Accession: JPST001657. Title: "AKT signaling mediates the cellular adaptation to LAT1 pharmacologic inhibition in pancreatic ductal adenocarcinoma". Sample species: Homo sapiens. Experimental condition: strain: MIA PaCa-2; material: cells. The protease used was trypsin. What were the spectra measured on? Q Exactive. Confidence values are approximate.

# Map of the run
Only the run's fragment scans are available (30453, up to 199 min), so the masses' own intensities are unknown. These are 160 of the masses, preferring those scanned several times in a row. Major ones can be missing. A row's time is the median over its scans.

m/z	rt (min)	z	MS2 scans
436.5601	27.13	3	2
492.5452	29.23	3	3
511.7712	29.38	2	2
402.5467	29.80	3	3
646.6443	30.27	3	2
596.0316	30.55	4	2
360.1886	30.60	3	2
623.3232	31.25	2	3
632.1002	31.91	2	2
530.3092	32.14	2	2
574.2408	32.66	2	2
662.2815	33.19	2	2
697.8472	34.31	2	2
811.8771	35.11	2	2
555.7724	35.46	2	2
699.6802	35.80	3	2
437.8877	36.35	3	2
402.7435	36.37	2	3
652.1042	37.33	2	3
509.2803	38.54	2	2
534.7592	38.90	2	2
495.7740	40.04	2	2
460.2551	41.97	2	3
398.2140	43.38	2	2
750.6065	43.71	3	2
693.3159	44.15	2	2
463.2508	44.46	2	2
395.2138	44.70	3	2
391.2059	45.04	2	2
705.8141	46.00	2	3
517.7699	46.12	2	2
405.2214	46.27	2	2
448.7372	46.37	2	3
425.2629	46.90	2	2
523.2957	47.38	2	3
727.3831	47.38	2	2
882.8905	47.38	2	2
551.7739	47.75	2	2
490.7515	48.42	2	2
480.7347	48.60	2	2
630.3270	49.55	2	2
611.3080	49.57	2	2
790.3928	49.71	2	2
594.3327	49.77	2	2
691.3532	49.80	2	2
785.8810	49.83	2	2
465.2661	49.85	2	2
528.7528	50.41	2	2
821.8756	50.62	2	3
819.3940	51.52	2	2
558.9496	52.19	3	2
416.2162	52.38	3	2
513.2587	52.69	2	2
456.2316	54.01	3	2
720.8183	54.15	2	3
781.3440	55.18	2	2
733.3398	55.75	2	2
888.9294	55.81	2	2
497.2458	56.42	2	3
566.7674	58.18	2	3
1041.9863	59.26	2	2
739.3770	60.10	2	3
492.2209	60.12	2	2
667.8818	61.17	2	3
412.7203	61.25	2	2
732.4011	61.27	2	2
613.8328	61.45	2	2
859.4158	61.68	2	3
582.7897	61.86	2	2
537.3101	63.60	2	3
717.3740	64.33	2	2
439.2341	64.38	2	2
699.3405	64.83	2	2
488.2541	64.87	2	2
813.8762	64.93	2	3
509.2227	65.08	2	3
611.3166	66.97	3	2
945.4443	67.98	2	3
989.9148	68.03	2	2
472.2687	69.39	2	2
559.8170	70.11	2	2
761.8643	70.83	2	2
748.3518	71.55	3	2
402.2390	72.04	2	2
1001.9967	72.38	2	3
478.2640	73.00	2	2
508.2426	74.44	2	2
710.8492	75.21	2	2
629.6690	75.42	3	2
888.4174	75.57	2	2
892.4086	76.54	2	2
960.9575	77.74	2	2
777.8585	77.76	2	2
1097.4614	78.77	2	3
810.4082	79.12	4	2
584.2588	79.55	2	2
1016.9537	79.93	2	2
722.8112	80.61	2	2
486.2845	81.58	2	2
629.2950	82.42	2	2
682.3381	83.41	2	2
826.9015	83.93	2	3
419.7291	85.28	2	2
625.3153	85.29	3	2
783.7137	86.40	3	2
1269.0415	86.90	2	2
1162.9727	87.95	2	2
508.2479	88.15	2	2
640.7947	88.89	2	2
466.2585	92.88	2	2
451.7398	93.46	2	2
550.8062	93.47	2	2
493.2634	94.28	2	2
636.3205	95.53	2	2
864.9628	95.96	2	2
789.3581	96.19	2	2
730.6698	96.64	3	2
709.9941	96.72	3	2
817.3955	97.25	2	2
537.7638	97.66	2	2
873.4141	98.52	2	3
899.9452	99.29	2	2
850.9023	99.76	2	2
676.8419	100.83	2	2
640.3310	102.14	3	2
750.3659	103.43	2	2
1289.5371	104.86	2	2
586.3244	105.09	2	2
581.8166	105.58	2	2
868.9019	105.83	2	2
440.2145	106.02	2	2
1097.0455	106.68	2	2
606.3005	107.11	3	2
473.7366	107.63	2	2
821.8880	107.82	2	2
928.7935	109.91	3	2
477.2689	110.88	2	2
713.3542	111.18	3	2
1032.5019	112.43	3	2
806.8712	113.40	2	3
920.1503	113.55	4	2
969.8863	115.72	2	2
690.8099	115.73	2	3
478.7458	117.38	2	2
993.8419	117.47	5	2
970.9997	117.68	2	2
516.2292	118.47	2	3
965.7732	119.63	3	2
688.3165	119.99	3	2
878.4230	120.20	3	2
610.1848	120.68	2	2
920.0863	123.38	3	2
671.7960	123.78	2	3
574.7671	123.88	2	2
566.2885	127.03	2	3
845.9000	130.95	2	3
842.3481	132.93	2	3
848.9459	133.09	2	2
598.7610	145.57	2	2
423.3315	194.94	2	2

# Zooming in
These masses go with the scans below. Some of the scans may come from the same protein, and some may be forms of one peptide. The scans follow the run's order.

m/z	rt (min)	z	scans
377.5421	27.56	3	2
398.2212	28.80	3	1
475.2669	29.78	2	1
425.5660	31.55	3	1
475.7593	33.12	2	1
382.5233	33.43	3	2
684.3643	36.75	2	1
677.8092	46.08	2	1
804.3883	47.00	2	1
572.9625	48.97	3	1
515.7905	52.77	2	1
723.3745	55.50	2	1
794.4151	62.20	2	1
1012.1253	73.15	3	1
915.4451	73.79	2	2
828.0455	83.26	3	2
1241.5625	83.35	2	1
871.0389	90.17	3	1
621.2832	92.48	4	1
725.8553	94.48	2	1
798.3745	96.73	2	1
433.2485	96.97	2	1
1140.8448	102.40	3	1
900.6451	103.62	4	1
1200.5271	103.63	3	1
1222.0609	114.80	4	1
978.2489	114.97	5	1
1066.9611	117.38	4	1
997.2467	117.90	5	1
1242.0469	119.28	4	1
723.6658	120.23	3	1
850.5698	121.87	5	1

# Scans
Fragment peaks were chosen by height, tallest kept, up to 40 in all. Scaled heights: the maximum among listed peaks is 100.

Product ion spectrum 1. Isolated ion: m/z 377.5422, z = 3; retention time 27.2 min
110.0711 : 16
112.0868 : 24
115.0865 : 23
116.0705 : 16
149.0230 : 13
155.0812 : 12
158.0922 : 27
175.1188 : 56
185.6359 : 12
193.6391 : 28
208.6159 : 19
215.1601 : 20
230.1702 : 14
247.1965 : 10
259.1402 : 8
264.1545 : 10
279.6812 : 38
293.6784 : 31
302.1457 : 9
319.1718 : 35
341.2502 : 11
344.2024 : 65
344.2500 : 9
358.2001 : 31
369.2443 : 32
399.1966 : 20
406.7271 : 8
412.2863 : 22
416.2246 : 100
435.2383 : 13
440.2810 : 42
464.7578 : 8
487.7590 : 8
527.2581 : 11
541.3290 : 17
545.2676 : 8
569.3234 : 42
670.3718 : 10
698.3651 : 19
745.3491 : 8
Ion assignments: 112.0868 imm. R-NH3, 155.0812 internal-PG, 158.0922 y1-NH3, 175.1188 y1, 193.6391 b1^2, 208.6159 y4^2, 230.1702 cleaved tag, 293.6784 b3^2, 302.1457 y3-NH3, 319.1718 y3, 358.2001 b4^2, 399.1966 y4-NH3, 406.7271 b5^2, 416.2246 y4, 435.2383 b6^2, 440.2810 b2-NH3, 527.2581 y5-H2O, 545.2676 y5, 569.3234 b3-NH3, 698.3651 b4-NH3, 745.3491 y7
Candidate: (+229.16)-RAEEPGSR
Confidence in the match: 0.99
Other contenders: none close

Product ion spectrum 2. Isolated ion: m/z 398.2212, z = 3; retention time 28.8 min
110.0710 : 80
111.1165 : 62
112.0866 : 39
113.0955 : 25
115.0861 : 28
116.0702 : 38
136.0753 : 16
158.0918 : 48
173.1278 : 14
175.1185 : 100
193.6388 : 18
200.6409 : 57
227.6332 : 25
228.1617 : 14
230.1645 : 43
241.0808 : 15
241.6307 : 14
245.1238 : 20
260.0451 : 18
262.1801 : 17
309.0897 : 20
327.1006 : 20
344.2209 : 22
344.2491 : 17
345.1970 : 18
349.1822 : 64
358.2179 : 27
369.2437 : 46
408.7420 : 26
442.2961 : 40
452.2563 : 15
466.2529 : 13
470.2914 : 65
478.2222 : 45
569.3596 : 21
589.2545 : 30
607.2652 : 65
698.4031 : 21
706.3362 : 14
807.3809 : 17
Ion assignments: 112.0866 imm. R-NH3, 158.0918 y1-NH3, 175.1185 y1, 193.6388 b1^2, 245.1238 y2-NH3, 349.1822 y3, 358.2179 b4^2, 466.2529 b6^2, 470.2914 b2-NH3, 478.2222 y4, 569.3596 b3-NH3, 589.2545 y5-H2O, 607.2652 y5, 698.4031 b4-NH3, 706.3362 y6, 807.3809 y7
Candidate: (+229.16)-RTVEESSR
Confidence in the match: 0.99
Other contenders: none close

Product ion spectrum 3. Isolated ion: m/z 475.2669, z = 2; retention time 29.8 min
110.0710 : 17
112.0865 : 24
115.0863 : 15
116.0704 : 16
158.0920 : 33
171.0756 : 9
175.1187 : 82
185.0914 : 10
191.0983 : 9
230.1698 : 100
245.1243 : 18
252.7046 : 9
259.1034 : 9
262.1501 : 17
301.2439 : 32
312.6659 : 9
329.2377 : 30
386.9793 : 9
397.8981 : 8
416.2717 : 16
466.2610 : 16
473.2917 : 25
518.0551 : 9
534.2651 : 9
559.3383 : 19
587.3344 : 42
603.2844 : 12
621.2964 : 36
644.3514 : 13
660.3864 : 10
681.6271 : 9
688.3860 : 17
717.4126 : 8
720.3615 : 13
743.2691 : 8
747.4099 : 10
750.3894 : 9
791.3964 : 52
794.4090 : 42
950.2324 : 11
Ion assignments: 112.0865 imm. R-NH3, 158.0920 y1-NH3, 175.1187 y1, 230.1698 cleaved tag, 245.1243 y2-NH3, 259.1034 internal-SGN, 262.1501 y2, 301.2439 a1, 329.2377 b1, 416.2717 b2, 466.2610 precursor-H2O^2, 473.2917 b3, 534.2651 y5, 559.3383 a4, 587.3344 b4, 603.2844 y6-H2O, 621.2964 y6, 660.3864 a5, 688.3860 b5
Candidate: (+229.16)-VSGNTSR
Confidence in the match: 0.99
Other contenders: none close

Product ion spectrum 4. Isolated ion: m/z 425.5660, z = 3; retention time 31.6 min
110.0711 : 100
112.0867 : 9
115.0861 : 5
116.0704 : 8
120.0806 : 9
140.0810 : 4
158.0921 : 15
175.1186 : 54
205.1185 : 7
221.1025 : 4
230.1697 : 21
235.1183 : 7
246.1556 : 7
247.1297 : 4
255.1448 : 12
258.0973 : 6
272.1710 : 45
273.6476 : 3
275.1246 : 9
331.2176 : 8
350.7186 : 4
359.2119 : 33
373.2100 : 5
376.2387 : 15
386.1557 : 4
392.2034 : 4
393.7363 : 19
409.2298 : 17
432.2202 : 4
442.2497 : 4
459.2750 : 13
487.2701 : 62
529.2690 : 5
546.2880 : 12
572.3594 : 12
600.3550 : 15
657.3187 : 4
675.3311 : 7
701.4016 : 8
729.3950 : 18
Ion assignments: 110.0711 imm. H, 112.0867 imm. R-NH3, 158.0921 y1-NH3, 175.1186 y1, 205.1185 y3^2, 230.1697 cleaved tag, 235.1183 internal-HP, 247.1297 internal-HH-CO, 255.1448 y2-NH3, 272.1710 y2, 273.6476 y4^2, 275.1246 internal-HH, 331.2176 a1, 359.2119 b1, 392.2034 y3-NH3, 409.2298 y3, 459.2750 a2, 487.2701 b2, 546.2880 y4, 572.3594 a3, 600.3550 b3, 657.3187 y5-H2O, 675.3311 y5, 701.4016 a4, 729.3950 b4
Candidate: (+229.16)-EQIEHHPR
Confidence in the match: 0.99
Other contenders: none close

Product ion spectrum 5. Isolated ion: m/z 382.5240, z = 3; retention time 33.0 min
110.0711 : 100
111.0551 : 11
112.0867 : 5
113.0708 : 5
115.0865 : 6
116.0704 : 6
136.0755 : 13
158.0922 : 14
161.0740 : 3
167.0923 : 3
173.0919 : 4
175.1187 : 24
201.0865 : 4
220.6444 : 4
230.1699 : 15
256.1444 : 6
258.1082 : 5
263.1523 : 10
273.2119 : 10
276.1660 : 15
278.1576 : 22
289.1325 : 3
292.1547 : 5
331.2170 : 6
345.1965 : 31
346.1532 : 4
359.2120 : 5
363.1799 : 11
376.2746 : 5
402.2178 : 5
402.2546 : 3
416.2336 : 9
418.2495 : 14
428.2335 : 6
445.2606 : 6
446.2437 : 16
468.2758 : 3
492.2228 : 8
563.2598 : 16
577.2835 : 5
Ion assignments: 110.0711 imm. H, 112.0867 imm. R-NH3, 158.0922 y1-NH3, 173.0919 internal-AE-CO, 175.1187 y1, 201.0865 internal-AE, 230.1699 cleaved tag, 258.1082 internal-AEG, 289.1325 y2-NH3, 292.1547 b3^2, 345.1965 b1, 346.1532 y3-NH3, 363.1799 y3, 418.2495 a2, 428.2335 b2-H2O, 446.2437 b2, 492.2228 y4, 563.2598 y5
Candidate: (+229.16)-DTHAEGMR
Confidence in the match: 0.99
Other contenders: none close

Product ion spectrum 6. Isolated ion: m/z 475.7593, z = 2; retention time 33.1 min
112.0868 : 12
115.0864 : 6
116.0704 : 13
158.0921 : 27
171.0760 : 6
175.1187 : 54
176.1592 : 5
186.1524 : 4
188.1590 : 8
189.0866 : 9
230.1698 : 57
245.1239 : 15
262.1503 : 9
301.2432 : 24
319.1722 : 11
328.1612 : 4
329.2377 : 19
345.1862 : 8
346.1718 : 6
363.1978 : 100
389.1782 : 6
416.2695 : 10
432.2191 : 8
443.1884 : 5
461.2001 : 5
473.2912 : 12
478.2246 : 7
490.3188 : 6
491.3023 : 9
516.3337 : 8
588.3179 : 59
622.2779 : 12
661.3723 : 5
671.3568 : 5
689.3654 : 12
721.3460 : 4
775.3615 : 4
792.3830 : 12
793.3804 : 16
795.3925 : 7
Against scan 3, this peptide measures about 0.98 Da heavier. Shared peaks include scan 3's b1, b2, b3, y1 and y2. Shifted by that mass: that scan's b4 to 588.3179, b5 to 689.3654, y6 to 622.2779.
Ion assignments: 112.0868 imm. R-NH3, 158.0921 y1-NH3, 171.0760 internal-TS-H2O, 175.1187 y1, 189.0866 internal-TS, 230.1698 cleaved tag, 245.1239 y2-NH3, 262.1503 y2, 301.2432 a1, 329.2377 b1, 345.1862 y3-H2O, 346.1718 y3-NH3, 363.1978 y3, 416.2695 b2, 461.2001 y4-NH3, 473.2912 b3, 478.2246 y4, 588.3179 b4, 622.2779 y6, 661.3723 a5, 671.3568 b5-H2O, 689.3654 b5
Candidate: (+229.16)-VSGN(+0.98)TSR
Confidence in the match: 0.99
Other contenders: none close

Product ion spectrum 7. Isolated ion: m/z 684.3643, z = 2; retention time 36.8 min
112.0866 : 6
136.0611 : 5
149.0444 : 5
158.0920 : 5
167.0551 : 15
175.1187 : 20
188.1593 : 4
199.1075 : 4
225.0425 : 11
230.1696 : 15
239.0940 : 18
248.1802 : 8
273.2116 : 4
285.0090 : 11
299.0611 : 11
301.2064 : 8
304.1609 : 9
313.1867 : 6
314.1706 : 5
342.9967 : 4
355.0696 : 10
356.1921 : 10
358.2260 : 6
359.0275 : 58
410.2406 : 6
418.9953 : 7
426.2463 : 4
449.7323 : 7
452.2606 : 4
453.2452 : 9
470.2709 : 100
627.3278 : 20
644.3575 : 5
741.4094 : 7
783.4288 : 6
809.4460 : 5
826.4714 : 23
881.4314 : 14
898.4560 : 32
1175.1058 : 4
Ion assignments: 112.0866 imm. R-NH3, 158.0920 y1-NH3, 175.1187 y1, 199.1075 internal-PT, 230.1696 cleaved tag, 273.2116 a1, 301.2064 b1, 356.1921 y3-NH3, 358.2260 b2, 449.7323 b7^2, 452.2606 y4-H2O, 453.2452 y4-NH3, 470.2709 y4, 627.3278 b5, 783.4288 b6, 881.4314 b7-NH3, 898.4560 b7
Candidate: (+229.16)-AGPGDRDPPTR
Confidence in the match: 0.99
Other contenders: none close

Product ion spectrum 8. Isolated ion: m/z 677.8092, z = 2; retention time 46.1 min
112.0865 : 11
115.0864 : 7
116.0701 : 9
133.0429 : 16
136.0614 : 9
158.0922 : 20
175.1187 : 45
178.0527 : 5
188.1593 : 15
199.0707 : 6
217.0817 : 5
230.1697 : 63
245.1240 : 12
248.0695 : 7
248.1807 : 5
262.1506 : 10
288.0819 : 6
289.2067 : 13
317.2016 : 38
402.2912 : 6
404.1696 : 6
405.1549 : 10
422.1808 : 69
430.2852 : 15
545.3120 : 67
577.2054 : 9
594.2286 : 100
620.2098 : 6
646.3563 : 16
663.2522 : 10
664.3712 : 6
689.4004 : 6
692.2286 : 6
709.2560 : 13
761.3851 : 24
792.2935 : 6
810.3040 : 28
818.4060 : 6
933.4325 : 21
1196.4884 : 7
Ion assignments: 112.0865 imm. R-NH3, 133.0429 imm. C(cam), 158.0922 y1-NH3, 175.1187 y1, 199.0707 internal-DT-H2O, 217.0817 internal-DT, 230.1697 cleaved tag, 245.1240 y2-NH3, 248.0695 internal-C(+57.02)S, 262.1506 y2, 288.0819 internal-N(+0.98)GD, 289.2067 a1, 317.2016 b1, 402.2912 a2, 404.1696 y3-H2O, 405.1549 y3-NH3, 422.1808 y3, 430.2852 b2, 545.3120 b3, 577.2054 y5-NH3, 594.2286 y5, 646.3563 b4, 692.2286 y6-NH3, 709.2560 y6, 761.3851 b5, 792.2935 y7-H2O, 810.3040 y7, 818.4060 b6, 933.4325 b7
Candidate: (+229.16)-SLDTN(+0.98)GDC(+57.02)SR
Confidence in the match: 0.99
Other contenders: none close

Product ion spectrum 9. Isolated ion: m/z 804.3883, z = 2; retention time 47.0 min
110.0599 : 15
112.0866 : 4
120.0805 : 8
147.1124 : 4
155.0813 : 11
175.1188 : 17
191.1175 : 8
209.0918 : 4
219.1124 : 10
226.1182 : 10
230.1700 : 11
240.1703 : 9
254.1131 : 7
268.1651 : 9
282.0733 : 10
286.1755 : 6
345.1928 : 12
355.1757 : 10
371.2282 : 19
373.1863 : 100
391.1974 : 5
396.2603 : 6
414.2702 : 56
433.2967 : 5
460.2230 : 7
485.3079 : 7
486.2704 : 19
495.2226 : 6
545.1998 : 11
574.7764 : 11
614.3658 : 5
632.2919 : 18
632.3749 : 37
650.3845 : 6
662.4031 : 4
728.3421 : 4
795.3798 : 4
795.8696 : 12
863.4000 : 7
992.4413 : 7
Ion assignments: 112.0866 imm. R-NH3, 175.1188 y1, 230.1700 cleaved tag, 345.1928 b1, 460.2230 b2, 574.7764 y9^2, 632.2919 y10^2, 728.3421 b4-NH3, 795.3798 precursor-H2O^2, 795.8696 precursor-NH3^2, 863.4000 y7, 992.4413 y8
Candidate: (+229.16)-DDREAQSIC(+57.02)ER
Confidence in the match: 0.99
Other contenders: none close

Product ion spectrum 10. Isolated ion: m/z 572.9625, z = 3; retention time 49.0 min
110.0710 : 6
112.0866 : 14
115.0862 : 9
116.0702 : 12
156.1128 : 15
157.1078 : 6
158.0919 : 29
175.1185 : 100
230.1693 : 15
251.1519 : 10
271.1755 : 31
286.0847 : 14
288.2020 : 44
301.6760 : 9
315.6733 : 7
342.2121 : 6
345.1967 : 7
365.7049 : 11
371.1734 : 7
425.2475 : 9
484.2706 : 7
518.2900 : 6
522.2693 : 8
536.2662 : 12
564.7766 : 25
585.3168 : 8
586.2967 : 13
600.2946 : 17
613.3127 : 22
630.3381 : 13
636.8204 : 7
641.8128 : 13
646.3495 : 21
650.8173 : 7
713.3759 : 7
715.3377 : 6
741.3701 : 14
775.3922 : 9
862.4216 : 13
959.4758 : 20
Ion assignments: 112.0866 imm. R-NH3, 157.1078 y1-H2O, 158.0919 y1-NH3, 175.1185 y1, 230.1693 cleaved tag, 251.1519 b2^2, 271.1755 y2-NH3, 288.2020 y2, 315.6733 b3^2, 345.1967 b1, 484.2706 b2-NH3, 518.2900 y4, 536.2662 b7^2, 564.7766 b8^2, 600.2946 b9^2, 613.3127 b3-NH3, 630.3381 b3, 641.8128 b10-H2O^2, 646.3495 y6, 650.8173 b10^2, 715.3377 b11^2, 741.3701 b4-NH3, 775.3922 y7, 862.4216 y8, 959.4758 y9
Candidate: (+229.16)-DREQPSEGATELR
Confidence in the match: 0.99
Other contenders: none close

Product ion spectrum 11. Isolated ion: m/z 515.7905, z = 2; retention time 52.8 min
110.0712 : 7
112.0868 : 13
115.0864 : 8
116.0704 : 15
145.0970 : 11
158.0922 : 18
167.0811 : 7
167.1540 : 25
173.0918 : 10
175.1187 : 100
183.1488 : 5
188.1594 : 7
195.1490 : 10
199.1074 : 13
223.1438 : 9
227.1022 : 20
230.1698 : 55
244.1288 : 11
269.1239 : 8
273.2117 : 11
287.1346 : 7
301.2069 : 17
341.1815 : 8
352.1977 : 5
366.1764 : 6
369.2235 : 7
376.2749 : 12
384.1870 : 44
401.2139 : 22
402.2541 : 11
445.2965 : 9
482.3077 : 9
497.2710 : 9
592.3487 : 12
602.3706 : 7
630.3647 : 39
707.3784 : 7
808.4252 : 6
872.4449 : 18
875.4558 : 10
Ion assignments: 112.0868 imm. R-NH3, 158.0922 y1-NH3, 175.1187 y1, 199.1074 internal-PE-CO, 227.1022 internal-PE, 230.1698 cleaved tag, 273.2117 a1, 287.1346 y2-NH3, 301.2069 b1, 384.1870 y3-NH3, 401.2139 y3, 402.2541 b2, 497.2710 y4-NH3, 602.3706 a4, 630.3647 b4
Candidate: (+229.16)-ATDLPER
Confidence in the match: 0.90
Other contenders: none close

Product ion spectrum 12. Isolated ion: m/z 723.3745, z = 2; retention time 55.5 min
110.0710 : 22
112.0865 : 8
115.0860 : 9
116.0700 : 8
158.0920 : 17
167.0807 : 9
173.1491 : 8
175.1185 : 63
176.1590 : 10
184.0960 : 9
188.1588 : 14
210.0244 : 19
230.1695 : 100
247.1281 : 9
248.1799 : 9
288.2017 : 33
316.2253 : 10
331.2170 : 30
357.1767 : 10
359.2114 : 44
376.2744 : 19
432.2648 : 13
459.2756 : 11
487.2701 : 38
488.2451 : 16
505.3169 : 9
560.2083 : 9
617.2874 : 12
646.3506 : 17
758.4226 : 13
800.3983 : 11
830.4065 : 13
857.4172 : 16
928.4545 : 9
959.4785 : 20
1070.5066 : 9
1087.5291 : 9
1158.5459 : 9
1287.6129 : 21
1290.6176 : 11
Against scan 10, the neutral mass is about 271.13 Da lighter. Recurring here: that scan's y1, y2, y6 and y9. Shifted by that mass: that scan's b3 to 359.2114 (b1 here).
Ion assignments: 112.0865 imm. R-NH3, 158.0920 y1-NH3, 175.1185 y1, 230.1695 cleaved tag, 288.2017 y2, 331.2170 a1, 359.2114 b1, 459.2756 a2, 487.2701 b2, 646.3506 y6, 800.3983 b5, 857.4172 b6, 928.4545 b7, 959.4785 y9, 1070.5066 y10-NH3, 1087.5291 y10, 1158.5459 b9
Candidate: (+229.16)-EQPSEGATELR
Confidence in the match: 0.99
Other contenders: none close

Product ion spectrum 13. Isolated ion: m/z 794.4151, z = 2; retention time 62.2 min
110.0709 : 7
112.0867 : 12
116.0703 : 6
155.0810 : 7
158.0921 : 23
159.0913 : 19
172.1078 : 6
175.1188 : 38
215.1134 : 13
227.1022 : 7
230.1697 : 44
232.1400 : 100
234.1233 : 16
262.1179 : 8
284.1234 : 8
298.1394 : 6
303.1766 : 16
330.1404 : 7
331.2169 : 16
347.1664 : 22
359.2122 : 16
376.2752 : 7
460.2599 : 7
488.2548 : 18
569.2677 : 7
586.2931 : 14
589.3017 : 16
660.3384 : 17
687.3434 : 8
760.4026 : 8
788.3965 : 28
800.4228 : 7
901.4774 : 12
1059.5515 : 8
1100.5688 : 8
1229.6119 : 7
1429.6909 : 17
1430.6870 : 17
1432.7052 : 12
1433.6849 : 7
Ion assignments: 112.0867 imm. R-NH3, 155.0810 internal-GP, 158.0921 y1-NH3, 175.1188 y1, 215.1134 y2-NH3, 227.1022 internal-PE, 230.1697 cleaved tag, 232.1400 y2, 284.1234 internal-GPE, 298.1394 internal-PEA, 303.1766 y3, 331.2169 a1, 359.2122 b1, 460.2599 a2, 488.2548 b2, 569.2677 y6-NH3, 586.2931 y6, 589.3017 b3, 660.3384 b4, 687.3434 y7, 760.4026 a5, 788.3965 b5, 800.4228 y8, 901.4774 b6, 1059.5515 b8, 1100.5688 y11, 1229.6119 y12
Candidate: (+229.16)-EETAQLTGPEAGR
Confidence in the match: 0.99
Other contenders: none close

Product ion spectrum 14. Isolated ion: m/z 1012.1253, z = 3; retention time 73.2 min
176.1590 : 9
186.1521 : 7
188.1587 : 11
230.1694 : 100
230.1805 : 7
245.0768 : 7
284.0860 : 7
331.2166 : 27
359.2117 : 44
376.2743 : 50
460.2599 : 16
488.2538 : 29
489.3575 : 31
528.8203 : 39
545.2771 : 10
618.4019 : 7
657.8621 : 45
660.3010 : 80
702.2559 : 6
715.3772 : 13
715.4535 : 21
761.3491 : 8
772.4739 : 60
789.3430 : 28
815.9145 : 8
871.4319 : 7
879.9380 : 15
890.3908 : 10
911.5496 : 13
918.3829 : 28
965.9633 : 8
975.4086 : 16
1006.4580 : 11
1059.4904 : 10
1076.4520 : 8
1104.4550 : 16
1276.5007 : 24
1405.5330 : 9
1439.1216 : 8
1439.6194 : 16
Ion assignments: 230.1694 cleaved tag, 245.0768 internal-DE, 331.2166 a1, 359.2117 b1, 376.2743 y1, 460.2599 a2, 488.2538 b2, 489.3575 y2, 528.8203 y7^2, 545.2771 b3, 618.4019 y3, 657.8621 y9^2, 660.3010 b4, 715.3772 y10^2, 715.4535 y4, 761.3491 a5, 772.4739 y5, 789.3430 b5, 871.4319 y13-NH3^2, 879.9380 y13^2, 890.3908 a6, 911.5496 y6-NH3, 918.3829 b6, 965.9633 y15^2, 975.4086 b7, 1006.4580 precursor-NH3^3, 1076.4520 a8, 1104.4550 b8, 1276.5007 b10, 1405.5330 b11
Candidate: (+229.16)-EEGDEEGEGDEAEDEEQRGPELK(+229.16)
Confidence in the match: 0.99
Other contenders: none close

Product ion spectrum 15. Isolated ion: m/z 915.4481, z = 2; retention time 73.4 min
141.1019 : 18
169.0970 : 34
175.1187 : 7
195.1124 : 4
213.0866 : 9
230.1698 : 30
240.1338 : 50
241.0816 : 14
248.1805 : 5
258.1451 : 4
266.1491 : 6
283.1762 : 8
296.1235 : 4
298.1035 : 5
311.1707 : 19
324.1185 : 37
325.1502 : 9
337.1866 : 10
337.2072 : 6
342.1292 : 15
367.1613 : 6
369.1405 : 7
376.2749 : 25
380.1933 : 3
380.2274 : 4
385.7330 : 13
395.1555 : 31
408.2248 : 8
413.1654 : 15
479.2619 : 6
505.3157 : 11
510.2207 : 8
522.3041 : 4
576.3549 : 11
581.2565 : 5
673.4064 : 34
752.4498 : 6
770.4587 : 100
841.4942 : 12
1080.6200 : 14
Ion assignments: 141.1019 internal-AP-CO, 169.0970 internal-AP, 195.1124 internal-PP, 230.1698 cleaved tag, 240.1338 internal-APA, 241.0816 b2-H3PO4, 266.1491 internal-APP, 311.1707 internal-APAA, 337.1866 internal-PAAP, 342.1292 b3-H3PO4, 376.2749 y1, 408.2248 internal-PAAPA, 413.1654 b4-H3PO4, 479.2619 internal-PAAPAA, 505.3157 y2, 510.2207 b5-H3PO4, 576.3549 y3, 581.2565 b6-H3PO4, 673.4064 y4, 752.4498 y5-H2O, 770.4587 y5, 841.4942 y6, 1080.6200 y9
Candidate: (+42.01)-S(+79.97)ETAPAAPAAAPPAEK(+229.16)
Confidence in the match: 0.50
Other contenders: (+42.01)-SET(+79.97)APAAPAAAPPAEK(+229.16) (confidence 0.45)
Positional isomers that this scan does not fully resolve.

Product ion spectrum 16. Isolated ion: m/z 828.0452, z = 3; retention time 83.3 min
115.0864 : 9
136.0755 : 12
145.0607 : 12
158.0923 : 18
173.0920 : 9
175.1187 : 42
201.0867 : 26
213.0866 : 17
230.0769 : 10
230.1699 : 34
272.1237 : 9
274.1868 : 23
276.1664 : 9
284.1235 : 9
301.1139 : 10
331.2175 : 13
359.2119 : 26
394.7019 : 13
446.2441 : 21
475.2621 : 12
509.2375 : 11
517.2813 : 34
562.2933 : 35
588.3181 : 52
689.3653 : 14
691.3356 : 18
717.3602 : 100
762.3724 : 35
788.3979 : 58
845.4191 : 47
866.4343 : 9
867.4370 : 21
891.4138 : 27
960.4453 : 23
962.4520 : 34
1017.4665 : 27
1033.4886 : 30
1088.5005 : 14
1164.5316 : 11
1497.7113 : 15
Ion assignments: 158.0923 y1-NH3, 173.0920 internal-EA-CO, 175.1187 y1, 201.0867 internal-EA, 230.0769 internal-GN(+0.98)G, 230.1699 cleaved tag, 272.1237 internal-EAA, 276.1664 y2, 301.1139 internal-AGN(+0.98)G, 446.2441 b2, 475.2621 y4, 517.2813 b3, 562.2933 y5, 588.3181 b4, 689.3653 a5, 691.3356 y6, 717.3602 b5, 762.3724 y7, 788.3979 b6, 845.4191 b7, 891.4138 y8, 960.4453 b8, 962.4520 y9, 1017.4665 b9, 1033.4886 y10, 1088.5005 b10, 1164.5316 y11
Candidate: (+229.16)-SEAAEAGN(+0.98)GAETMAAEAESAQTR
Confidence in the match: 0.99
Other contenders: none close

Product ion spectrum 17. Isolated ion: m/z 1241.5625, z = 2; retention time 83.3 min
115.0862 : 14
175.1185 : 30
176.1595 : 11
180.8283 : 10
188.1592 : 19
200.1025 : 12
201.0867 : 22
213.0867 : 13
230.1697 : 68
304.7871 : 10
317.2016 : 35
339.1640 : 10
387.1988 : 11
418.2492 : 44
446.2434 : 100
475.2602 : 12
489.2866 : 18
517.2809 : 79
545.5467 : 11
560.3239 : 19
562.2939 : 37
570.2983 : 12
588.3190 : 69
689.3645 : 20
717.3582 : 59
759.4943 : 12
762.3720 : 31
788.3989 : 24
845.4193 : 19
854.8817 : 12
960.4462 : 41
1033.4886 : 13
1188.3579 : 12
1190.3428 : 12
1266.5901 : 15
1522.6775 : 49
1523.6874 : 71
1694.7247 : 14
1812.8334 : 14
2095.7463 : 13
Same neutral mass as scan 16, in a different charge state and at about the same time. Recurring here: that scan's b6, b7, b8, y1, y4, y5, y7 and y10.
Ion assignments: 175.1185 y1, 200.1025 internal-AQ, 201.0867 internal-EA, 230.1697 cleaved tag, 317.2016 b1, 387.1988 y3-NH3, 418.2492 a2, 446.2434 b2, 475.2602 y4, 489.2866 a3, 517.2809 b3, 560.3239 a4, 562.2939 y5, 588.3190 b4, 689.3645 a5, 717.3582 b5, 762.3720 y7, 788.3989 b6, 845.4193 b7, 960.4462 b8, 1033.4886 y10, 1522.6775 y15, 1523.6874 y15 13C, 1694.7247 y17
Candidate: (+229.16)-SEAAEAGN(+0.98)GAETMAAEAESAQTR
Confidence in the match: 0.90
Other contenders: none close

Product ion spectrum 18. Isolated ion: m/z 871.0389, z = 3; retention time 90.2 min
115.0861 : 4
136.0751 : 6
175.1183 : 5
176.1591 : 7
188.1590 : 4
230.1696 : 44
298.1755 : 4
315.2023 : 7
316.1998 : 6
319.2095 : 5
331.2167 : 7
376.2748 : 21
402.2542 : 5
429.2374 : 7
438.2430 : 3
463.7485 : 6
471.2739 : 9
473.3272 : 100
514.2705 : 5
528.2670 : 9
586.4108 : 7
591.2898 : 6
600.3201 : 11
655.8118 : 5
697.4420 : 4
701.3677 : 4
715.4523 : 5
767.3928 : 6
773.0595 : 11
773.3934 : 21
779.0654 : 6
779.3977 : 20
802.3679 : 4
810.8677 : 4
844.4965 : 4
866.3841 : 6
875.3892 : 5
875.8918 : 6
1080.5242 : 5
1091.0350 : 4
Ion assignments: 136.0751 imm. Y, 230.1696 cleaved tag, 331.2167 b1, 376.2748 y1, 402.2542 b2, 429.2374 b6-H3PO4^2, 471.2739 b3-H3PO4, 473.3272 y2, 586.4108 y3, 600.3201 b4-H3PO4, 697.4420 y4-H2O, 701.3677 b5-H3PO4, 715.4523 y4, 844.4965 y5
Candidate: (+229.16)-TAS(+79.97)ETRS(+79.97)EGS(+79.97)EYEEIPK(+229.16)
Confidence in the match: 0.35
Other contenders: (+229.16)-TAS(+79.97)ETRSEGS(+79.97)EY(+79.97)EEIPK(+229.16) (confidence 0.30); (+229.16)-TAS(+79.97)ETRS(+79.97)EGSEY(+79.97)EEIPK(+229.16) (confidence 0.20)
Positional isomers that this scan does not fully resolve.

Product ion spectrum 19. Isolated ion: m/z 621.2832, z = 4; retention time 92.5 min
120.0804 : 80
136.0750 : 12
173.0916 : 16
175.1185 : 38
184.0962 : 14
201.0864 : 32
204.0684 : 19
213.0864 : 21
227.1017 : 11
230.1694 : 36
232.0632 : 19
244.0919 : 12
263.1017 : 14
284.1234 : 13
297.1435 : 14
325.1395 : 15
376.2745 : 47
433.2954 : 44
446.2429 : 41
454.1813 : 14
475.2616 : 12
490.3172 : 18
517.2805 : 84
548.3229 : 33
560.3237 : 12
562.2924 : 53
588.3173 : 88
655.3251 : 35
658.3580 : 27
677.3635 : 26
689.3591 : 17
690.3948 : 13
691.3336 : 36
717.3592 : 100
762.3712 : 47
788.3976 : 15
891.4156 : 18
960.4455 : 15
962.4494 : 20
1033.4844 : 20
The same neutral mass as scan 17, in a different charge state, but 9 min later. Shared peaks include that scan's b5, b6, b8, y1, y4, y5, y7 and y10.
Ion assignments: 173.0916 internal-EA-CO, 175.1185 y1, 201.0864 internal-EA, 230.1694 cleaved tag, 244.0919 internal-AGN(+0.98), 446.2429 b2, 475.2616 y4, 517.2805 b3, 560.3237 a4, 562.2924 y5, 588.3173 b4, 691.3336 y6, 717.3592 b5, 762.3712 y7, 788.3976 b6, 891.4156 y8, 960.4455 b8, 962.4494 y9, 1033.4844 y10
Candidate: (+229.16)-SEAAEAGN(+0.98)GAETMAAEAESAQTR
Confidence in the match: 0.90
Other contenders: none close

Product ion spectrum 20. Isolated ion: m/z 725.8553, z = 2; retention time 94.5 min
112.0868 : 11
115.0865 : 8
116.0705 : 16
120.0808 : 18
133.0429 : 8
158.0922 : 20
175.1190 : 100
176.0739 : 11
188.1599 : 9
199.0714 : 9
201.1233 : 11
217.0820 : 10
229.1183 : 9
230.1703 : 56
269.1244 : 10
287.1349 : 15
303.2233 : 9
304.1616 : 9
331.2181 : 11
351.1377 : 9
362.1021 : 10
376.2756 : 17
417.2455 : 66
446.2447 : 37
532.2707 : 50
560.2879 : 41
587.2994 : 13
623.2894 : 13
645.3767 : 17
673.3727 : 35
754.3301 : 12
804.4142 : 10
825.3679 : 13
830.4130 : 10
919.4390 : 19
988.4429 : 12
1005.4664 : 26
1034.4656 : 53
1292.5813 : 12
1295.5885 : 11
Ion assignments: 112.0868 imm. R-NH3, 158.0922 y1-NH3, 175.1190 y1, 201.1233 internal-DI-CO, 229.1183 internal-DI, 230.1703 cleaved tag, 287.1349 y2-NH3, 303.2233 a1, 304.1616 y2, 331.2181 b1, 362.1021 internal-MDD, 417.2455 y3, 446.2447 b2, 532.2707 y4, 560.2879 b3, 645.3767 a4, 673.3727 b4, 804.4142 b5, 919.4390 b6, 988.4429 y8-NH3, 1005.4664 y8, 1034.4656 b7
Candidate: (+229.16)-TDNLMDDIER
Confidence in the match: 0.99
Other contenders: none close

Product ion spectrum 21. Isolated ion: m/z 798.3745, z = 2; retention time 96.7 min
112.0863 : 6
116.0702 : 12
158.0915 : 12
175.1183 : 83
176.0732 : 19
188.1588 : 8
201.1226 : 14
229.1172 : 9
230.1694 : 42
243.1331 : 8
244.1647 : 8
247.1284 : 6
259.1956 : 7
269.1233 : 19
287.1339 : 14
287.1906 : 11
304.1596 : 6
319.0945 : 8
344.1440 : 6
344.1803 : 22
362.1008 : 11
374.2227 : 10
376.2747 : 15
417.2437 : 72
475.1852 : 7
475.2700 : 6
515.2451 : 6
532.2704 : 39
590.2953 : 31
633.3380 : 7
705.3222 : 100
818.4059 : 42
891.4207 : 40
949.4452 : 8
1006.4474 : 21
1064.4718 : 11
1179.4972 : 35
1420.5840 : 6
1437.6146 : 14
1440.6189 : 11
Relative to scan 20, the neutral mass is about 145.04 Da heavier. The peaks in common include scan 20's y1, y2, y3 and y4. Moved by the same mass: scan 20's b3 to 705.3222 (b5 here), b4 to 818.4059 (b6 here), b5 to 949.4452 (b7 here), b6 to 1064.4718 (b8 here), b7 to 1179.4972 (b9 here).
Ion assignments: 112.0863 imm. R-NH3, 158.0915 y1-NH3, 175.1183 y1, 201.1226 internal-N(+0.98)L-CO, 229.1172 internal-N(+0.98)L, 230.1694 cleaved tag, 243.1331 internal-IE, 259.1956 a1, 287.1339 y2-NH3, 287.1906 b1, 304.1596 y2, 344.1440 internal-DN(+0.98)L, 362.1008 internal-MDD, 374.2227 b2, 417.2437 y3, 475.1852 internal-DN(+0.98)LM, 475.2700 b3, 515.2451 y4-NH3, 532.2704 y4, 590.2953 b4, 705.3222 b5, 818.4059 b6, 891.4207 y7, 949.4452 b7, 1006.4474 y8, 1064.4718 b8, 1179.4972 b9
Candidate: (+229.16)-GSTDN(+0.98)LMDDIER
Confidence in the match: 0.99
Other contenders: none close

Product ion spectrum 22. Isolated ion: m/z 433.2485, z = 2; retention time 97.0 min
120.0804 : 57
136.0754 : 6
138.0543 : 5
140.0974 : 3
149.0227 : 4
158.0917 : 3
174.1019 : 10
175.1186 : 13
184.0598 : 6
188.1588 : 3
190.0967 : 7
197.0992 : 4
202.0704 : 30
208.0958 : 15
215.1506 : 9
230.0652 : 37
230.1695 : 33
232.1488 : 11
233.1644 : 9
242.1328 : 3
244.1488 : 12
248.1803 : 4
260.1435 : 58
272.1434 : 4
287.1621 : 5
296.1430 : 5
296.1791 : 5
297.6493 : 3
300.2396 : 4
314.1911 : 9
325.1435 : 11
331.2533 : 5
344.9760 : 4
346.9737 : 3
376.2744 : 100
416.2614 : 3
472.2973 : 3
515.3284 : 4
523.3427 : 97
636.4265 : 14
Ion assignments: nothing assigned
Candidate: no confident match

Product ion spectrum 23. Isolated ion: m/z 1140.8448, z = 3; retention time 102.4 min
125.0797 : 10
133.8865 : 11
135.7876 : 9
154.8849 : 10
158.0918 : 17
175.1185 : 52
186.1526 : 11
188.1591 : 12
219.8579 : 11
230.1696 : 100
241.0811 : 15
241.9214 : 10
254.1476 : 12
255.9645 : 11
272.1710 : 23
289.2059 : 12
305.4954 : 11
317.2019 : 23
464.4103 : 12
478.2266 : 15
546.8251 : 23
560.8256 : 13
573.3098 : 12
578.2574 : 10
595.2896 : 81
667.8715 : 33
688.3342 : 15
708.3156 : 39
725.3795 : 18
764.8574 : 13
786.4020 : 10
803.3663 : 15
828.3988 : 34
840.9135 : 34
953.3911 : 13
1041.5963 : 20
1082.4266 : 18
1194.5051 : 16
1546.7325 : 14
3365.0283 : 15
Ion assignments: 158.0918 y1-NH3, 175.1185 y1, 230.1696 cleaved tag, 289.2059 a1, 317.2019 b1, 478.2266 y4, 560.8256 b6^2, 595.2896 b3, 667.8715 b8^2, 708.3156 y6, 725.3795 b9^2, 1194.5051 y10
Candidate: (+229.16)-SYDK(+229.16)PAVDDDDEGMETLEEDTEESSR
Confidence in the match: 0.90
Other contenders: none close

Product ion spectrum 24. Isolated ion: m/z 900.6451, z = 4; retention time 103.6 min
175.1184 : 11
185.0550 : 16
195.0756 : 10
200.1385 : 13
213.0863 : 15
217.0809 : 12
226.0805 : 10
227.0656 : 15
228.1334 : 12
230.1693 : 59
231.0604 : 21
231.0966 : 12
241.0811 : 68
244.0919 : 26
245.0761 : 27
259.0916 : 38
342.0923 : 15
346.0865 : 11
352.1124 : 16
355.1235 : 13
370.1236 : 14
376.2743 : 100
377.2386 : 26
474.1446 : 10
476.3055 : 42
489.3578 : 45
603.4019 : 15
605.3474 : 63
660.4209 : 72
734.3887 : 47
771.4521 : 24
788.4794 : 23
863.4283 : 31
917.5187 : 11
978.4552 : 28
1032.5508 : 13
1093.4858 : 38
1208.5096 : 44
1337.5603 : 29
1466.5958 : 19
Ion assignments: 200.1385 internal-NL-CO, 217.0809 internal-ED-CO, 226.0805 internal-EN-H2O, 227.0656 internal-ED-H2O, 228.1334 internal-NL, 230.1693 cleaved tag, 231.0604 internal-DD, 231.0966 internal-EE-CO, 241.0811 internal-EE-H2O, 244.0919 internal-EN, 245.0761 internal-ED, 259.0916 internal-EE, 346.0865 internal-DDD, 376.2743 y1, 377.2386 b1, 474.1446 internal-DDQD, 476.3055 b2, 489.3578 y2, 603.4019 y3, 605.3474 b3, 660.4209 y4, 734.3887 b4, 771.4521 y5-NH3, 788.4794 y5, 863.4283 b5, 917.5187 y6, 978.4552 b6, 1032.5508 y7, 1093.4858 b7, 1208.5096 b8, 1337.5603 b9, 1466.5958 b10
Candidate: (+229.16)-FVEEEDDDEEEEEENLDDQDEQGNLK(+229.16)
Confidence in the match: 0.99
Other contenders: none close

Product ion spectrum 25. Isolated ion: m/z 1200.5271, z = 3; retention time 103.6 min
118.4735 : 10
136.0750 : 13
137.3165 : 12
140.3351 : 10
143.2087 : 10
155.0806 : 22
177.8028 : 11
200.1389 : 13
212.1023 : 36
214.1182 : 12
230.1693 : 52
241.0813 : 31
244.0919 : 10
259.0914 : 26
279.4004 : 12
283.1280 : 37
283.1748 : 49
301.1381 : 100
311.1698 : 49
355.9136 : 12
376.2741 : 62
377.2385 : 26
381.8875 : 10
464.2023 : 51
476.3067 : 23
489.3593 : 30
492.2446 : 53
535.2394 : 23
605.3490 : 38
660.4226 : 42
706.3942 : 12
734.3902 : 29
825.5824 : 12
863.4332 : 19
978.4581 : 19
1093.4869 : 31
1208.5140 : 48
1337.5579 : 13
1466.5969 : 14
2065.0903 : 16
Same neutral mass as scan 24, at another charge and at about the same time. The peaks in common include scan 24's b6, b7, b8, b9, b10, y1, y2 and y4.
Ion assignments: 230.1693 cleaved tag, 376.2741 y1, 377.2385 b1, 476.3067 b2, 489.3593 y2, 605.3490 b3, 660.4226 y4, 706.3942 a4, 734.3902 b4, 863.4332 b5, 978.4581 b6, 1093.4869 b7, 1208.5140 b8, 1337.5579 b9, 1466.5969 b10
Candidate: (+229.16)-FVEEEDDDEEEEEENLDDQDEQGNLK(+229.16)
Confidence in the match: 0.99
Other contenders: none close

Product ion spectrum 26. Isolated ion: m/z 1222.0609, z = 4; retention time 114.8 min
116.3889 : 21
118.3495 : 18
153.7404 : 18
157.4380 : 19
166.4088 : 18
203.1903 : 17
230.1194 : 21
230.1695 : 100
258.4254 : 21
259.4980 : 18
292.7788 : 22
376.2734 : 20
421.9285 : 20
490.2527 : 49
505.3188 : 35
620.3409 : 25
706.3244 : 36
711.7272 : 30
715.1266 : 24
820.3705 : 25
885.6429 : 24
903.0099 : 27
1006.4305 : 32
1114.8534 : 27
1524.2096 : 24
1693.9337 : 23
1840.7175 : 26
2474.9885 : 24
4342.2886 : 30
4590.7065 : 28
Ion assignments: 230.1695 cleaved tag, 376.2734 y1, 490.2527 b2, 505.3188 y2, 620.3409 y3, 706.3244 b4, 820.3705 b6, 1006.4305 b8, 1840.7175 b32^2
Candidate: (+229.16)-MESEGGADDSAEEGDLLDDDDNEDRGDDQLELIK(+229.16)DDEK(+229.16)
Confidence in the match: 0.60
Other contenders: none close

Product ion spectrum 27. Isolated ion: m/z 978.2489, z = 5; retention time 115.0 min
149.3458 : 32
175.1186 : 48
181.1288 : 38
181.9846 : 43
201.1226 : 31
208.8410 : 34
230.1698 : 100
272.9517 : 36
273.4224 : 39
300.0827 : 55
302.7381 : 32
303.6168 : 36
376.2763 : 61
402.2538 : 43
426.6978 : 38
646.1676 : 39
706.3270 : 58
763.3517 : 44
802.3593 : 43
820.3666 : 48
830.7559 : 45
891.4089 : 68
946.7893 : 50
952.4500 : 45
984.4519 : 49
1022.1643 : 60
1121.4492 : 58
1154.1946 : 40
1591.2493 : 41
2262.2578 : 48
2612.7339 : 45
Ion assignments: 230.1698 cleaved tag, 376.2763 y1, 706.3270 b4, 763.3517 b5, 802.3593 b6-H2O, 820.3666 b6, 830.7559 y17^3, 891.4089 b7, 1121.4492 b9
Candidate: (+229.16)-MESEGGADDSAEEGDLLDDDDNEDRGDDQLELIK(+229.16)DDEK(+229.16) as its M+2 isotope
Confidence in the match: 0.55
Other contenders: none close

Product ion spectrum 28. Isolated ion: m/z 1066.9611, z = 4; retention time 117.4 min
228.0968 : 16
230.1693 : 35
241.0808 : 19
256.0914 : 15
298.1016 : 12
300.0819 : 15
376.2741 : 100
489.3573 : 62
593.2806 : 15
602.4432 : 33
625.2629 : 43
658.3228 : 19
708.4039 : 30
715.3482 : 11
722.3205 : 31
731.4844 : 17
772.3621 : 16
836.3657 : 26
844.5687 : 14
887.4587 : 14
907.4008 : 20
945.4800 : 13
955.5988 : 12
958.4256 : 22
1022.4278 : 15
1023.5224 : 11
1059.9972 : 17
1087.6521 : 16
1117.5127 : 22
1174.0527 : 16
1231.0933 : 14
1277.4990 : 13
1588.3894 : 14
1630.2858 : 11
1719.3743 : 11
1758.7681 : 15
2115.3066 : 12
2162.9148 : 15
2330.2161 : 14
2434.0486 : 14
Ion assignments: 230.1693 cleaved tag, 376.2741 y1, 489.3573 y2, 593.2806 b3, 602.4432 y3, 658.3228 b4-CH4SO, 708.4039 y10^2, 715.3482 b5-CH4SO, 722.3205 b4, 731.4844 y4, 772.3621 b6-CH4SO, 836.3657 b6, 844.5687 y5, 887.4587 y13^2, 907.4008 b7, 955.5988 y6-NH3, 958.4256 b8-CH4SO, 1022.4278 b8, 1059.9972 y16^2, 1087.6521 y7, 1117.5127 y17^2, 1174.0527 y18^2
Candidate: (+229.16)-M(+15.99)ESEGGADDS(+79.97)AEEGDLLDDDDNEDRGDDQLELIK(+229.16)
Confidence in the match: 0.99
Other contenders: none close

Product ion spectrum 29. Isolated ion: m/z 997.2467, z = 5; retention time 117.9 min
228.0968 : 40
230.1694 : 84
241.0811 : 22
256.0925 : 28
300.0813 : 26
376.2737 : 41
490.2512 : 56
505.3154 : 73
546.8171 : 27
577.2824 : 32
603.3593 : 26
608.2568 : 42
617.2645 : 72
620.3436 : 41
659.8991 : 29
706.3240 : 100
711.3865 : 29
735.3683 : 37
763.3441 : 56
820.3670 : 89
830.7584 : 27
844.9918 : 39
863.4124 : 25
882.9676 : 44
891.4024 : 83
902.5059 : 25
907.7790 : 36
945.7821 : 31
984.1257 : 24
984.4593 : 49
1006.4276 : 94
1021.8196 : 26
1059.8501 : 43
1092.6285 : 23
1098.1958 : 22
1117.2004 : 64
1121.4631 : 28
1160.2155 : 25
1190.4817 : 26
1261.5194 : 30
Ion assignments: 230.1694 cleaved tag, 376.2737 y1, 505.3154 y2, 546.8171 y5^2, 603.3593 y6^2, 620.3436 y3, 659.8991 y7^2, 711.3865 y14^3, 735.3683 y4, 830.7584 y17^3, 844.9918 y10^2, 902.5059 y11^2, 945.7821 y20^3, 984.1257 y21^3, 984.4593 y21^3 13C, 1021.8196 y22^3, 1092.6285 y5
Candidate: (+229.16)-M(+15.99)ES(+79.97)EGGADDSAEEGDLLDDDDNEDRGDDQLELIK(+229.16)DDEK(+229.16) as its M+1 isotope
Confidence in the match: 0.75
Other contenders: (+229.16)-M(+15.99)ESEGGADDS(+79.97)AEEGDLLDDDDNEDRGDDQLELIK(+229.16)DDEK(+229.16) as its M+1 isotope (confidence 0.10); (+229.16)-M(+15.99)ES(+79.97)EGGADDSAEEGDLLDDDDN(+0.98)EDRGDDQLELIK(+229.16)DDEK(+229.16) (confidence 0.05)

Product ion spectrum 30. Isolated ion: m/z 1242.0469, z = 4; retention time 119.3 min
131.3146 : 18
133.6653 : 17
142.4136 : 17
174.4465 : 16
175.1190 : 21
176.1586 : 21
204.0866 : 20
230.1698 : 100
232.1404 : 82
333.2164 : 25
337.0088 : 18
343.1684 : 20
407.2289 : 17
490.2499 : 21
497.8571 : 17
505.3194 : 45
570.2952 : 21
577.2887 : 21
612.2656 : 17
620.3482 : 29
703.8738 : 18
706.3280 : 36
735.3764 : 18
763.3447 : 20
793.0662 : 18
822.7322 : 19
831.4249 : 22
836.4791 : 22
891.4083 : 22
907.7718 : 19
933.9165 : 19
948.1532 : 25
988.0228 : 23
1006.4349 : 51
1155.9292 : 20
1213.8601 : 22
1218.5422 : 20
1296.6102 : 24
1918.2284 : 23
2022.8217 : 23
Ion assignments: 230.1698 cleaved tag, 333.2164 a1, 490.2499 b2, 505.3194 y2, 577.2887 b3, 620.3482 y3, 706.3280 b4, 735.3764 y4, 763.3447 b5, 836.4791 y10-NH3^2, 891.4083 b7, 1006.4349 b8
Candidate: (+229.16)-MESEGGADDS(+79.97)AEEGDLLDDDDNEDRGDDQLELIK(+229.16)DDEK(+229.16)
Confidence in the match: 0.60
Other contenders: none close

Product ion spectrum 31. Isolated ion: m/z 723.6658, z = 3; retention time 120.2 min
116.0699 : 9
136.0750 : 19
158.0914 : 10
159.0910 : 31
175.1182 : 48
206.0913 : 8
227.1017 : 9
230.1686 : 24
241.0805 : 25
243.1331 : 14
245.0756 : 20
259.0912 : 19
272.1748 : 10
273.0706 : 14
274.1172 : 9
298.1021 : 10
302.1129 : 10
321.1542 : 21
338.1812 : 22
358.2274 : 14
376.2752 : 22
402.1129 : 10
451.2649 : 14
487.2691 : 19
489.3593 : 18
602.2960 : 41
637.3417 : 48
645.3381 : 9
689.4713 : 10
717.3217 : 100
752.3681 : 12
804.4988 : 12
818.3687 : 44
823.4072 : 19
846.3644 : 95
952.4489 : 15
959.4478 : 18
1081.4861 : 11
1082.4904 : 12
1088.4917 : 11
Ion assignments: 136.0750 imm. Y, 158.0914 y1-NH3, 159.0910 imm. W, 175.1182 y1, 230.1686 cleaved tag, 241.0805 internal-EE-H2O, 243.1331 internal-EL, 245.0756 internal-ED, 259.0912 internal-EE, 274.1172 internal-DW-CO, 302.1129 internal-DW, 321.1542 y2-NH3, 338.1812 y2, 358.2274 b2, 451.2649 y3, 487.2691 b3, 602.2960 b4, 637.3417 y4, 717.3217 b5, 752.3681 y5, 818.3687 a6, 823.4072 y6, 846.3644 b6, 952.4489 y7, 959.4478 b7, 1081.4861 y8, 1082.4904 y8 13C, 1088.4917 b8
Candidate: (+229.16)-GAEDDELEEEADWIYR
Confidence in the match: 0.99
Other contenders: none close

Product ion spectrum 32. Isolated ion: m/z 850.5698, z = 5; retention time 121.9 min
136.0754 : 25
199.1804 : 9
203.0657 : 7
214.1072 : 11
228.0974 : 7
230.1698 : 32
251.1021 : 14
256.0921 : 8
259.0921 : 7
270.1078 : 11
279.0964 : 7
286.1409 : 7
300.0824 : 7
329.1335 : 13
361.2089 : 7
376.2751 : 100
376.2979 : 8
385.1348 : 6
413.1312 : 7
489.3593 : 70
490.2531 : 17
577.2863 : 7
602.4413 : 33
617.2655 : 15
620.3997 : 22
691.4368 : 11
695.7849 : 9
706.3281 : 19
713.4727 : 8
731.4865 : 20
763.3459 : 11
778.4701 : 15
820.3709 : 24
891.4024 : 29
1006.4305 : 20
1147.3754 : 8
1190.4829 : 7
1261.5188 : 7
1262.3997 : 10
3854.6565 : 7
Relative to scan 28, this peptide measures about 16.00 Da lighter. The peaks in common include that scan's y1, y2, y3 and y4. Moved by the same mass: that scan's b3 to 577.2863, b4 to 706.3281, b6 to 820.3709, b7 to 891.4024, b8 to 1006.4305.
Ion assignments: 230.1698 cleaved tag, 259.0921 internal-EE, 286.1409 internal-GDL, 361.2089 b1, 376.2751 y1, 489.3593 y2, 490.2531 b2, 577.2863 b3, 602.4413 y3, 706.3281 b4, 713.4727 y4-H2O, 731.4865 y4, 763.3459 b5, 820.3709 b6, 891.4024 b7, 1006.4305 b8, 1190.4829 b10-H3PO4, 1261.5188 b11-H3PO4
Candidate: (+229.16)-MESEGGADDS(+79.97)AEEGDLLDDDDNEDRGDDQLELIK(+229.16)
Confidence in the match: 0.90
Other contenders: none close

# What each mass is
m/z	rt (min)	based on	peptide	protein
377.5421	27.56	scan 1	(+229.16)-RAEEPGSR	PRRC2A
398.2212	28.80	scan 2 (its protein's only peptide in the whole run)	(+229.16)-RTVEESSR	MPP2 (rests on one peptide)
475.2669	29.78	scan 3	(+229.16)-VSGNTSR	HNRNPC
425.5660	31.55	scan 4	(+229.16)-EQIEHHPR	KIF15
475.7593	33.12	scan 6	(+229.16)-VSGN(+0.98)TSR	HNRNPC
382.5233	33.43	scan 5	(+229.16)-DTHAEGMR	KIF15
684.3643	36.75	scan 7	(+229.16)-AGPGDRDPPTR	FXR2
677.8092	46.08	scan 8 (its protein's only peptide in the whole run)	(+229.16)-SLDTN(+0.98)GDC(+57.02)SR	DHX34 (rests on one peptide)
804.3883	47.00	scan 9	(+229.16)-DDREAQSIC(+57.02)ER	AP1B1 (or a close relative)
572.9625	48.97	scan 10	(+229.16)-DREQPSEGATELR	RREB1
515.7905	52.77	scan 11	(+229.16)-ATDLPER	SUPT6H
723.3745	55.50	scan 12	(+229.16)-EQPSEGATELR	RREB1
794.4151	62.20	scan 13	(+229.16)-EETAQLTGPEAGR	PRRC2A
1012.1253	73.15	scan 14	(+229.16)-EEGDEEGEGDEAEDEEQRGPELK(+229.16)	SUPT6H
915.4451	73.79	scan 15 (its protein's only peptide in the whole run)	(+42.01)-S(+79.97)ETAPAAPAAAPPAEK(+229.16) (site uncertain)	H1-2 (rests on one peptide)
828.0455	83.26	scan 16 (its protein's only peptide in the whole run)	(+229.16)-SEAAEAGN(+0.98)GAETMAAEAESAQTR	AKAP8 (rests on one peptide)
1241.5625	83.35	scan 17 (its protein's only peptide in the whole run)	(+229.16)-SEAAEAGN(+0.98)GAETMAAEAESAQTR	AKAP8 (rests on one peptide)
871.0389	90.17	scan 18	(+229.16)-TAS(+79.97)ETRS(+79.97)EGS(+79.97)EYEEIPK(+229.16) (site uncertain)	PRRC2A
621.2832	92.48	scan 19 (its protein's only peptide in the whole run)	(+229.16)-SEAAEAGN(+0.98)GAETMAAEAESAQTR	AKAP8 (rests on one peptide)
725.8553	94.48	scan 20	(+229.16)-TDNLMDDIER	CCT8
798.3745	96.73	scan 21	(+229.16)-GSTDN(+0.98)LMDDIER	CCT8
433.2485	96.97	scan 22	unlabelled	-
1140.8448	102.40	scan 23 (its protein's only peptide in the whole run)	(+229.16)-SYDK(+229.16)PAVDDDDEGMETLEEDTEESSR	PARD3 (rests on one peptide)
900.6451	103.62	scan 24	(+229.16)-FVEEEDDDEEEEEENLDDQDEQGNLK(+229.16)	SUPT6H
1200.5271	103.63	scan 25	(+229.16)-FVEEEDDDEEEEEENLDDQDEQGNLK(+229.16)	SUPT6H
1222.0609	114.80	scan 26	(+229.16)-MESEGGADDSAEEGDLLDDDDNEDRGDDQLELIK(+229.16)DDEK(+229.16) (uncertain)	HNRNPC, if the peptide is right
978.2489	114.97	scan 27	(+229.16)-MESEGGADDSAEEGDLLDDDDNEDRGDDQLELIK(+229.16)DDEK(+229.16) as its M+2 isotope (uncertain)	HNRNPC, if the peptide is right
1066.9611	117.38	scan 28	(+229.16)-M(+15.99)ESEGGADDS(+79.97)AEEGDLLDDDDNEDRGDDQLELIK(+229.16)	HNRNPC
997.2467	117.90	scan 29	(+229.16)-M(+15.99)ES(+79.97)EGGADDSAEEGDLLDDDDNEDRGDDQLELIK(+229.16)DDEK(+229.16) as its M+1 isotope (modification uncertain)	HNRNPC
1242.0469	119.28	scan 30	(+229.16)-MESEGGADDS(+79.97)AEEGDLLDDDDNEDRGDDQLELIK(+229.16)DDEK(+229.16) (uncertain)	HNRNPC, if the peptide is right
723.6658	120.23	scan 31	(+229.16)-GAEDDELEEEADWIYR	SUPT6H
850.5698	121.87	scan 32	(+229.16)-MESEGGADDS(+79.97)AEEGDLLDDDDNEDRGDDQLELIK(+229.16)	HNRNPC

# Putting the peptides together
- Scans 1, 13 and 18: 3 peptides of Protein PRRC2A (PRRC2A, P48634). These scans cover residues 888-900, 1083-1099 and 2139-2146 of its 2157 residues.
- Scans 3, 6, 28, 29 and 32: 3 peptides of Heterogeneous nuclear ribonucleoproteins C1/C2 (HNRNPC, P07910). These scans cover residues 161-167 and 251-288 of its 306 residues. Scans 26, 27 and 30 may belong here too.
- Scans 4 and 5: 2 peptides of Kinesin-like protein KIF15 (KIF15, Q9NS87). These scans cover residues 274-281 and 502-509 of its 1388 residues.
- Scans 10 and 12: 2 peptides of Ras-responsive element-binding protein 1 (RREB1, Q92766). These scans cover residues 1291-1303 of its 1687 residues.
- Scans 11, 14, 24, 25 and 31: 4 peptides of Transcription elongation factor SPT6 (SUPT6H, Q7KZ85). These scans cover residues 30-55, 291-297, 307-322 and 494-516 of its 1726 residues.
- Scans 20 and 21: 2 peptides of T-complex protein 1 subunit theta (CCT8, P50990). These scans cover residues 379-390 of its 548 residues.